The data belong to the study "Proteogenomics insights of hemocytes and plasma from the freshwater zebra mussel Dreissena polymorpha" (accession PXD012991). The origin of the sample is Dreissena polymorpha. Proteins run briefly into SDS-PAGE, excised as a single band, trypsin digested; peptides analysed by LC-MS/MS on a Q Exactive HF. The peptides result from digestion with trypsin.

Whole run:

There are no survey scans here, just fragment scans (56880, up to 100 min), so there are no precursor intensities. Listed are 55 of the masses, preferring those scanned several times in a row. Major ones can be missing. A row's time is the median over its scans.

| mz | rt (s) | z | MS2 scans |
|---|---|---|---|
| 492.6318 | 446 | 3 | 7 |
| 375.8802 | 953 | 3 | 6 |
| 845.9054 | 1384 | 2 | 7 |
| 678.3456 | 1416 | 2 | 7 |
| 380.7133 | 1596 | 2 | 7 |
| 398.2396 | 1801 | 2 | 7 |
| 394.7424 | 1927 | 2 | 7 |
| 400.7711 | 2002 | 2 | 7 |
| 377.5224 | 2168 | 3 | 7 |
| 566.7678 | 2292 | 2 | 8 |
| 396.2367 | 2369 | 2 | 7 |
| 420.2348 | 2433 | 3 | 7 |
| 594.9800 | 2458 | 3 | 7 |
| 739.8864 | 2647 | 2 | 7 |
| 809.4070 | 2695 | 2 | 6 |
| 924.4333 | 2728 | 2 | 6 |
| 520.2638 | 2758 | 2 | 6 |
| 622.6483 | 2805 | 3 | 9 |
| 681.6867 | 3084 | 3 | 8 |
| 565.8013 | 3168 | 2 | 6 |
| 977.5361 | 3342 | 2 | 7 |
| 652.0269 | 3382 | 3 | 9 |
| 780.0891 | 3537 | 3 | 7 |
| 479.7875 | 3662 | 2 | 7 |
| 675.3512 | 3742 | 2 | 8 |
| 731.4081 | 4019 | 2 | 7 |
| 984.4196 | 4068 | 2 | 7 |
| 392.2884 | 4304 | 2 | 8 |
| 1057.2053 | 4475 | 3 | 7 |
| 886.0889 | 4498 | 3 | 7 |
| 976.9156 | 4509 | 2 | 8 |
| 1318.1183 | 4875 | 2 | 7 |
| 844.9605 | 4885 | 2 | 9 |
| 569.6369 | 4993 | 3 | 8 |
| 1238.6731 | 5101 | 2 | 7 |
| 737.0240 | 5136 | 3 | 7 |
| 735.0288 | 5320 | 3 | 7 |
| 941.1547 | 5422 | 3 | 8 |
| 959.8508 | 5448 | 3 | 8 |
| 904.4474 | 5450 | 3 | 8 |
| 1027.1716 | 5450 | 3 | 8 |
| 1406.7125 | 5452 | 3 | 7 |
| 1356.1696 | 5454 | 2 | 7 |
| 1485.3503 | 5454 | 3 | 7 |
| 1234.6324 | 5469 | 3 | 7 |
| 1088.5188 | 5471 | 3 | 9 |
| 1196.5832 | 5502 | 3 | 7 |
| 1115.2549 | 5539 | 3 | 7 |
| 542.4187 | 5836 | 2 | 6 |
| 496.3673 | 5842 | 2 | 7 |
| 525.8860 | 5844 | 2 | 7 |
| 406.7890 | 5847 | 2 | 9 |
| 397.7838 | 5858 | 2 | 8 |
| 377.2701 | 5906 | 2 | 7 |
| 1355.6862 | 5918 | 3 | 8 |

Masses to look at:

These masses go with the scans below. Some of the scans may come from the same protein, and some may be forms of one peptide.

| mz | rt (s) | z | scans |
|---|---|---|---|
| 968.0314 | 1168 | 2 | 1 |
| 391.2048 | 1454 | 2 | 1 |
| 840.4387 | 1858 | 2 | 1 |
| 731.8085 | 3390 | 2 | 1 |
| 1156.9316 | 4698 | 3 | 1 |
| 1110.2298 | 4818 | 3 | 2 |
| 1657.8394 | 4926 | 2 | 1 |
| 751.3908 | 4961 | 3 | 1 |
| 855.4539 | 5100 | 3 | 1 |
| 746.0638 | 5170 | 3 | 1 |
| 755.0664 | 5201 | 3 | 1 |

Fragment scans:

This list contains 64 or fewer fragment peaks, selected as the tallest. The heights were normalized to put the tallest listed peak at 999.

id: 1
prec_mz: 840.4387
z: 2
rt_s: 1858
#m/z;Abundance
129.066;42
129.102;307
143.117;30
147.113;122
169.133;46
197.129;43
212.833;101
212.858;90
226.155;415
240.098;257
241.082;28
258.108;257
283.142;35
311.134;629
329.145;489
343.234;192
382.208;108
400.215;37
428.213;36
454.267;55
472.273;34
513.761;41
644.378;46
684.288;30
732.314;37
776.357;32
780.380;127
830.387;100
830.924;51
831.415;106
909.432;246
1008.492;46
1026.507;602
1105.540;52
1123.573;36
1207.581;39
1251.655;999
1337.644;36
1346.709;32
Rank 1: EQAVPKPVGGEDEPVK at M+1 (0.99)
Marked peaks:
y1-H2O	129.102
y1	147.113
int VP-CO	169.133
int VP	197.129
int PK	226.155
b2-H2O	240.098
b2-NH3	241.082
b2	258.108
b3-H2O	311.134
b3	329.145
y3	343.234
a4	400.215
b4	428.213
y4-H2O	454.267
y4	472.273
y10++	513.761
y8	830.387
prec-H2O++	830.924
prec-NH3++	831.415
y10-H2O	1008.492
y10	1026.507
b12	1207.581
y12	1251.655

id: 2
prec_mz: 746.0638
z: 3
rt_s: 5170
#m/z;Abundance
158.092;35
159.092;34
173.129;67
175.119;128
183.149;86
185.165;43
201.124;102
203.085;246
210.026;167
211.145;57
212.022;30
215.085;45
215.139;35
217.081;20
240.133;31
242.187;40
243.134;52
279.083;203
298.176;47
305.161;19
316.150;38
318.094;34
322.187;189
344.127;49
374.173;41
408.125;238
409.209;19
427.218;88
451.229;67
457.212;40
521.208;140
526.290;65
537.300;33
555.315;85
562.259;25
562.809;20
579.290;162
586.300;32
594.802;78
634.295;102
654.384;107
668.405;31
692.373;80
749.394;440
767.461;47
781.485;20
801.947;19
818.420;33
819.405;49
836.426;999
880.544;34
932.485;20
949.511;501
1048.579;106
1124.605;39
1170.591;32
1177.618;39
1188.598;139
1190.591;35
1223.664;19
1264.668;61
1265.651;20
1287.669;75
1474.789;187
Rank 1: MM[Oxidation]ELLKPLSEVISGIQEFR (0.60); else M[Oxidation]MELLKPLSEVISGIQEFR (0.40)
Marked peaks, taking the likeliest candidate:
y1-NH3	158.092
int LS-CO	173.129
y1	175.119
int PL-CO	183.149
int LS	201.124
int PL	211.145
b2-CH4SO	215.085
int EL-CO	215.139
int SE	217.081
int LK	242.187
int EL	243.134
b2	279.083
int PLS	298.176
y2-NH3	305.161
int SEV	316.150
y2	322.187
b3-CH4SO	344.127
b3	408.125
int PLSE	427.218
y3	451.229
b4-CH4SO	457.212
b4	521.208
int PLSEV	526.290
y4-NH3	562.259
y4	579.290
b10++	594.802
b5	634.295
y5	692.373
y6	749.394
y14++	801.947
y7-H2O	818.420
y7-NH3	819.405
y7	836.426
y8-NH3	932.485
y8	949.511
y9	1048.579
b10-CH4SO	1124.605
b10-H2O	1170.591
y10	1177.618
b10	1188.598
b11-CH4SO	1223.664
b11	1287.669
y13	1474.789

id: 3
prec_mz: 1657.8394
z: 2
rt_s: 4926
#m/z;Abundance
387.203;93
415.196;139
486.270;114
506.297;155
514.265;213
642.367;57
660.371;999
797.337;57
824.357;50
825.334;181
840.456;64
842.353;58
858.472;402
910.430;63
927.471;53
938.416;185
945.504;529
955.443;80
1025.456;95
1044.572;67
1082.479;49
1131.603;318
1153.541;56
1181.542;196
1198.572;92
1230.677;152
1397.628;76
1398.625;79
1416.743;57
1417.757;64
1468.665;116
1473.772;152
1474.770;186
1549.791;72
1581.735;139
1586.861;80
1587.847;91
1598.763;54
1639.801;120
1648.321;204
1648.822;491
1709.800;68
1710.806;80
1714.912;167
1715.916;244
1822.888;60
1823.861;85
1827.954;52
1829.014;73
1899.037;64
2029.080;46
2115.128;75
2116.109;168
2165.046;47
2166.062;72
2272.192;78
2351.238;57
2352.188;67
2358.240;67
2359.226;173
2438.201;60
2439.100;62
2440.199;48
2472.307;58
Rank 1: QSPMFNHLSGVSEAIGALGWVSVSPTPGPYVK at M+2 (0.90)
Marked peaks:
int PGPY	415.196
y4	506.297
int PGPYV	514.265
y6	660.371
b7-H2O	824.357
b7-NH3	825.334
y8-H2O	840.456
b7	842.353
y8	858.472
b8-NH3	938.416
y9	945.504
b8	955.443
b9-NH3	1025.456
y10	1044.572
b10-NH3	1082.479
y11	1131.603
b11-NH3	1181.542
b11	1198.572
y12	1230.677
b13-NH3	1397.628
b13-NH3 isotope	1398.625
y13	1416.743
y13 isotope	1417.757
b14-NH3	1468.665
y14	1473.772
y14 isotope	1474.770
b15-NH3	1581.735
y15	1586.861
b15	1598.763
prec-NH3++	1648.321
prec-NH3++ isotope	1648.822
b17-NH3	1709.800
b17-NH3 isotope	1710.806
y17	1714.912
y17 isotope	1715.916
b18-NH3	1822.888
y19	1899.037
y21	2115.128
b21-NH3	2165.046
b21-NH3 isotope	2166.062
y24	2358.240
y24 isotope	2359.226
b24-NH3	2438.201

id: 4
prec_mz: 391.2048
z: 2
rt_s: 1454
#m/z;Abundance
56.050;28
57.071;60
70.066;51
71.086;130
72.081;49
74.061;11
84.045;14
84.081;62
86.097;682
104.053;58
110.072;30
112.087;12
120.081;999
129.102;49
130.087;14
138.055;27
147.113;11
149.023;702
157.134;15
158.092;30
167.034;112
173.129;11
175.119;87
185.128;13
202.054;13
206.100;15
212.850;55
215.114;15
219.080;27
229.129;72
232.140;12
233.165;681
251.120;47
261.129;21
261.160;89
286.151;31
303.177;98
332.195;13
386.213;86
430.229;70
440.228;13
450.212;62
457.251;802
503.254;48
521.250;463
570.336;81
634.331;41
Rank 1: FIAM[Oxidation]AGR (0.99)
Marked peaks:
immonium L/I	86.097
immonium M	104.053
immonium R-NH3	112.087
immonium F	120.081
int IA-CO	157.134
y1-NH3	158.092
y1	175.119
int IA	185.128
y2-NH3	215.114
int AM[Oxidation]	219.080
y5-CH4SO++	229.129
y2	232.140
a2	233.165
y5++	261.129
b2	261.160
y3-NH3	286.151
y3	303.177
b3	332.195
y4-CH4SO	386.213
y4	450.212
y5-CH4SO	457.251
y5	521.250
y6-CH4SO	570.336
y6	634.331

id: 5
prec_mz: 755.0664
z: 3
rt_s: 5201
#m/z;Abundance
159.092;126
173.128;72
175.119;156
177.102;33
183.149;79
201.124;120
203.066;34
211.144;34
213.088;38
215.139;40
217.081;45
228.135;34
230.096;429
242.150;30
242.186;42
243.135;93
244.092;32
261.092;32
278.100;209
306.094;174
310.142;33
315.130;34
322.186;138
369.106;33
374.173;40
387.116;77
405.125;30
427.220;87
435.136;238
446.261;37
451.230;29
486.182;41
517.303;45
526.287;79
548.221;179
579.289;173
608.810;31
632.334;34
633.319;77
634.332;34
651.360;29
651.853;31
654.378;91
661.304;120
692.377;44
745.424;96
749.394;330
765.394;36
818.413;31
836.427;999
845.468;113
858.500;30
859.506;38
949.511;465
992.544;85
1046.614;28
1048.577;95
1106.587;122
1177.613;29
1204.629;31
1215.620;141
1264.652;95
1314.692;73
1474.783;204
Rank 1: [Carbamyl]-MMELLKPLSEVISGIQEFR (0.90)
Marked peaks:
int LS-CO	173.128
y1	175.119
int PL-CO	183.149
int LS	201.124
int PL	211.144
int EL-CO	215.139
int SE	217.081
int IQ	242.150
int LK	242.186
int EL	243.135
int ME	261.092
a2	278.100
b2	306.094
y2	322.186
int MEL	374.173
int PLSE	427.220
b3	435.136
y3	451.230
int PLSEV	526.287
b4	548.221
y4	579.289
b5	661.304
y5	692.377
y6	749.394
y7-H2O	818.413
y7	836.427
y8	949.511
y9	1048.577
y10	1177.613
b10	1215.620
y11	1264.652
b11	1314.692
y13	1474.783

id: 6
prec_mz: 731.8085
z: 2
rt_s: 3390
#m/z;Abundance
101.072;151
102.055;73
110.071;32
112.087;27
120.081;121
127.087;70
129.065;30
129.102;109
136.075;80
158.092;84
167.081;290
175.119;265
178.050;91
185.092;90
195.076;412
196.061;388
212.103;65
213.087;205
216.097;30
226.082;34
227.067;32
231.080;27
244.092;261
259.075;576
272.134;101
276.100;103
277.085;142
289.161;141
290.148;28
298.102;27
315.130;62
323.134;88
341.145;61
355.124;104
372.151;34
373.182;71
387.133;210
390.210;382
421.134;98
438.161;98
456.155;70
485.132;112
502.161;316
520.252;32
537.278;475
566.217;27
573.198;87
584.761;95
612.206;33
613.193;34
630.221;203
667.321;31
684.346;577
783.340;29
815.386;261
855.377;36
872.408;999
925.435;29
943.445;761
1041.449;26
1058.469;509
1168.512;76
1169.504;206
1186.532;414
Rank 1: EM[Oxidation]QDAGMFFTNR (0.99)
Marked peaks:
immonium Q	101.072
a1	102.055
immonium R-NH3	112.087
immonium F	120.081
int AG	129.065
y1-NH3	158.092
y1	175.119
b2-CH4SO	213.087
int TN	216.097
int QD	244.092
b2-H2O	259.075
y2-NH3	272.134
int M[Oxidation]Q	276.100
b2	277.085
y2	289.161
int QDA	315.130
b3-CH4SO	341.145
int QDAG	372.151
y3-NH3	373.182
b3-H2O	387.133
y3	390.210
b4-H2O	502.161
y4-NH3	520.252
y4	537.278
b5-H2O	573.198
y10-H2O++	584.761
b6-H2O	630.221
y5-NH3	667.321
y5	684.346
y6	815.386
y7-NH3	855.377
y7	872.408
y8-H2O	925.435
y8	943.445
y9-NH3	1041.449
y9	1058.469
y10-H2O	1168.512
y10-NH3	1169.504
y10	1186.532

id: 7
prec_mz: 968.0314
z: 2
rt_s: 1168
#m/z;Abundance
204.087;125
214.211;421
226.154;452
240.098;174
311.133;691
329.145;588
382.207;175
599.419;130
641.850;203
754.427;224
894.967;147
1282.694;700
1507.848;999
Rank 1: EQAVPKPVGGEDEPVKKK (0.90)
Marked peaks:
int PK	226.154
b2-H2O	240.098
b3-H2O	311.133
b3	329.145
y5	599.419
y12++	641.850
y14++	754.427
b17++	894.967
y12	1282.694
y14	1507.848

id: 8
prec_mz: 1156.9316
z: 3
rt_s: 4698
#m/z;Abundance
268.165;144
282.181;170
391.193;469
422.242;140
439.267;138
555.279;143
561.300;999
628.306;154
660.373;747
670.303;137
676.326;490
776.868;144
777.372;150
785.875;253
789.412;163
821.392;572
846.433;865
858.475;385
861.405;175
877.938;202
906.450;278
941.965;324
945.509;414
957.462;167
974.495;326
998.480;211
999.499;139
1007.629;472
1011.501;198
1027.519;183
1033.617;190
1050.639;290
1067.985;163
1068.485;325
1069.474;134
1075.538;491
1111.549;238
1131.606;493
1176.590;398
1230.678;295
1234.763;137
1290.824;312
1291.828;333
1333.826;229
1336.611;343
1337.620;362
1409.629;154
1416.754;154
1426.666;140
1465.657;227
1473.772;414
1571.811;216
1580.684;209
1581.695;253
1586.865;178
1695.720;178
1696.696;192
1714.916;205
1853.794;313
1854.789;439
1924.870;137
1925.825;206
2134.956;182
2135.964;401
Rank 1: RQSPMFNHLSGVSEAIGALGWVSVSPTPGPYVK (0.98)
Marked peaks:
b11++	628.306
y6	660.373
b14-H2O++	776.868
b14-NH3++	777.372
b14++	785.875
b15++	821.392
y8	858.475
b7	861.405
b16++	877.938
b17++	906.450
b18++	941.965
y9	945.509
b9	1111.549
y11	1131.606
y12	1230.678
y13	1416.754
y14	1473.772
y15	1586.865
y17	1714.916

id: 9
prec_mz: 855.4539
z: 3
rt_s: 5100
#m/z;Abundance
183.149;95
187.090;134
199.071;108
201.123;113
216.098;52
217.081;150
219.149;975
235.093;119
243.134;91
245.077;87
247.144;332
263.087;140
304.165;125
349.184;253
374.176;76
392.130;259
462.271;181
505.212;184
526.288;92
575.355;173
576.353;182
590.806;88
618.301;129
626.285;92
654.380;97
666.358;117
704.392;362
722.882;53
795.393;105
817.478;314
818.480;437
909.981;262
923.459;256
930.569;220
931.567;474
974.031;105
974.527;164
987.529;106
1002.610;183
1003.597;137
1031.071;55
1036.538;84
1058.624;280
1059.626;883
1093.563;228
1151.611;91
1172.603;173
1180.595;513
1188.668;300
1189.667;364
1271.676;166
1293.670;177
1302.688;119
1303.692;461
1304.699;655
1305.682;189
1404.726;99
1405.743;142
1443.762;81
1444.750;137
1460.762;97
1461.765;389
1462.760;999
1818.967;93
Rank 1: MMELLKPLSEVISGIQEFRESK (0.99)
Marked peaks:
a2	235.093
b2-H2O	245.077
b2	263.087
int MEL	374.176
b3	392.130
b4	505.212
int PLSEV	526.288
y10++	590.806
b5	618.301
y5	666.358
y6	795.393
y16++	909.981
y7	923.459
y17++	974.031
y17++ isotope	974.527
y8	1036.538
y9	1093.563
b10	1172.603
y10	1180.595
b11	1271.676
y11	1293.670
y16	1818.967
Likely also present: FVGTDEGALIEILSSR, charge 2, m/z 853.95; its peaks: b2 247.144, b3 304.165, y3 349.184, y4 462.271, y5 575.355, y6 704.392, y7 817.478, y10 1058.624, y12 1302.688, y14 1460.762

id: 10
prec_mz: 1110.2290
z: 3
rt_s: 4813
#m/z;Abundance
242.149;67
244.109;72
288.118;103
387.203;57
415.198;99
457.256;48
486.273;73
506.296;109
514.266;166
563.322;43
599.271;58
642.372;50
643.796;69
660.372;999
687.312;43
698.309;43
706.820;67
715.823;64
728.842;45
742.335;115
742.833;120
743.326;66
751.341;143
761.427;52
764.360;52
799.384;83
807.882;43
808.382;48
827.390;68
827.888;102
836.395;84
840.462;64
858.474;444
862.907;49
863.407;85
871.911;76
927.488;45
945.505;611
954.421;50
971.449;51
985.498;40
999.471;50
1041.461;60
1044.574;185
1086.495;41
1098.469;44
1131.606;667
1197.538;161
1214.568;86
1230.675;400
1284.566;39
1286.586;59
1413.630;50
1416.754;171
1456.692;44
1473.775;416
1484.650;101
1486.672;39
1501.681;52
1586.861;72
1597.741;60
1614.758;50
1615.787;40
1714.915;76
Compared with scan 8, the neutral mass is about 140.11 Da lighter. Shared peaks include scan 8's y8, y9, y11, y12, y13, y14, y15 and y17. Moved by the same mass, divided by the ion's charge: scan 8's b9 to 971.449 (b8 here), b14++ to 715.823 (b13++ here), b15++ to 751.341 (b14++ here), b16++ to 807.882 (b15++ here), b17++ to 836.395 (b16++ here).
Rank 1: QSPM[Oxidation]FNHLSGVSEAIGALGWVSVSPTPGPYVK (0.99)
Marked peaks:
int AIG	242.149
int GW	244.109
int SEA	288.118
int PGPY	415.198
y4	506.296
int PGPYV	514.266
y5	563.322
b11-NH3++	599.271
y6	660.372
b13-H2O++	706.820
b13++	715.823
b14-H2O++	742.335
b14-NH3++	742.833
b14++	751.341
y7	761.427
b15++	807.882
b15++ isotope	808.382
b16-H2O++	827.390
b16-NH3++	827.888
b16++	836.395
y8-H2O	840.462
y8	858.474
b17-H2O++	862.907
b17-NH3++	863.407
b17++	871.911
y9-H2O	927.488
y9	945.505
b8-NH3	954.421
b8	971.449
y10	1044.574
b10-NH3	1098.469
y11	1131.606
b11-NH3	1197.538
b11	1214.568
y12	1230.675
b12-NH3	1284.566
y13	1416.754
y14	1473.775
b14-NH3	1484.650
b14	1501.681
y15	1586.861
b15-NH3	1597.741
b15	1614.758
y17	1714.915

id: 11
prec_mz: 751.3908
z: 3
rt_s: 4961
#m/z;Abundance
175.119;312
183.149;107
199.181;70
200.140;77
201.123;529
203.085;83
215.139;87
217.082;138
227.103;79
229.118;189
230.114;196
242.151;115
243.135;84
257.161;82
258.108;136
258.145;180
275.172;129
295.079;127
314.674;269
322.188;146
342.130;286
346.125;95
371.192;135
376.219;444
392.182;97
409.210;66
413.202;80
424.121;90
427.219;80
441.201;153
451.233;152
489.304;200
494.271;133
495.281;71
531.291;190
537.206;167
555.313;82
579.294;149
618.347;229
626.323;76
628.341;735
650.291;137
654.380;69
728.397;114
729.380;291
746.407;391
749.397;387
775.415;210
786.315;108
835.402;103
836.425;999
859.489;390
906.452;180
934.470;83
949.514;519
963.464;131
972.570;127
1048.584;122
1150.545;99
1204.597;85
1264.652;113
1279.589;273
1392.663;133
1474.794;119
Compared with scan 5, this peptide measures about 11.03 Da lighter. Recurring here: that scan's y3, y4, y6, y7, y8, y9, y11 and y13. Shifted by that mass: scan 5's b4 to 537.206, b5 to 650.291, b10 to 1204.597.
Rank 1: M[Oxidation]M[Oxidation]ELLKPLSEVISGIQEFR (0.99)
Marked peaks:
y1	175.119
int ISG	258.145
b2	295.079
y2	322.188
int IQE	371.192
b3	424.121
int PLSE	427.219
y3	451.233
b4	537.206
y4	579.294
b5	650.291
y13-NH3++	729.380
y6	749.397
y7	836.425
y8	949.514
y9	1048.584
b10	1204.597
y11	1264.652
y13	1474.794
Likely also present: AKFFPEDVSEELIQEITQK, charge 3, m/z 751.05; its peaks: b2 200.140, y2 275.172, y3 376.219, y4 489.304, y5 618.347, y6 746.407, b7 835.402, y7 859.489, b8 934.470, y8 972.570, b10 1150.545, b11 1279.589, b12 1392.663

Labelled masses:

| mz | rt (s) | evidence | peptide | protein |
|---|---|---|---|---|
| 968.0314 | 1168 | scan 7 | EQAVPKPVGGEDEPVKKK | Large ribosomal subunit protein uL22 (A0A9D4KBY9) |
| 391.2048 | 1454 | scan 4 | FIAM[Oxidation]AGR | CAP N-terminal domain-containing protein (A0A9D3Z251) |
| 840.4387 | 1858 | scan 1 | EQAVPKPVGGEDEPVK at M+1 | Large ribosomal subunit protein uL22 (A0A9D4KBY9) |
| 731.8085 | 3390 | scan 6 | EM[Oxidation]QDAGMFFTNR | CAP N-terminal domain-containing protein (A0A9D3Z251) |
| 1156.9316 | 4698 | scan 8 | RQSPMFNHLSGVSEAIGALGWVSVSPTPGPYVK | CAP N-terminal domain-containing protein (A0A9D3Z251) |
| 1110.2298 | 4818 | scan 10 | QSPM[Oxidation]FNHLSGVSEAIGALGWVSVSPTPGPYVK | CAP N-terminal domain-containing protein (A0A9D3Z251) |
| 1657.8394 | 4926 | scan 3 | QSPMFNHLSGVSEAIGALGWVSVSPTPGPYVK at M+2 | CAP N-terminal domain-containing protein (A0A9D3Z251) |
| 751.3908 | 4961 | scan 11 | M[Oxidation]M[Oxidation]ELLKPLSEVISGIQEFR | CAP N-terminal domain-containing protein (A0A9D3Z251) |
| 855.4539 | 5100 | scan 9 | MMELLKPLSEVISGIQEFRESK | CAP N-terminal domain-containing protein (A0A9D3Z251) |
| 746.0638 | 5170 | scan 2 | MM[Oxidation]ELLKPLSEVISGIQEFR (site uncertain) | CAP N-terminal domain-containing protein (A0A9D3Z251) |
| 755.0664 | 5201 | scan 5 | [Carbamyl]-MMELLKPLSEVISGIQEFR | CAP N-terminal domain-containing protein (A0A9D3Z251) |

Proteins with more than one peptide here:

- Scans 1 and 7: 2 peptides of Large ribosomal subunit protein uL22 (DPMN_110398, A0A9D4KBY9). These scans cover residues 154-171 of its 186 residues.
- Scans 2, 3, 4, 5, 6, 8, 9, 10 and 11: 6 peptides of CAP N-terminal domain-containing protein (DPMN_070863, A0A9D3Z251). These scans cover residues 252-258 and 267-333 of its 519 residues.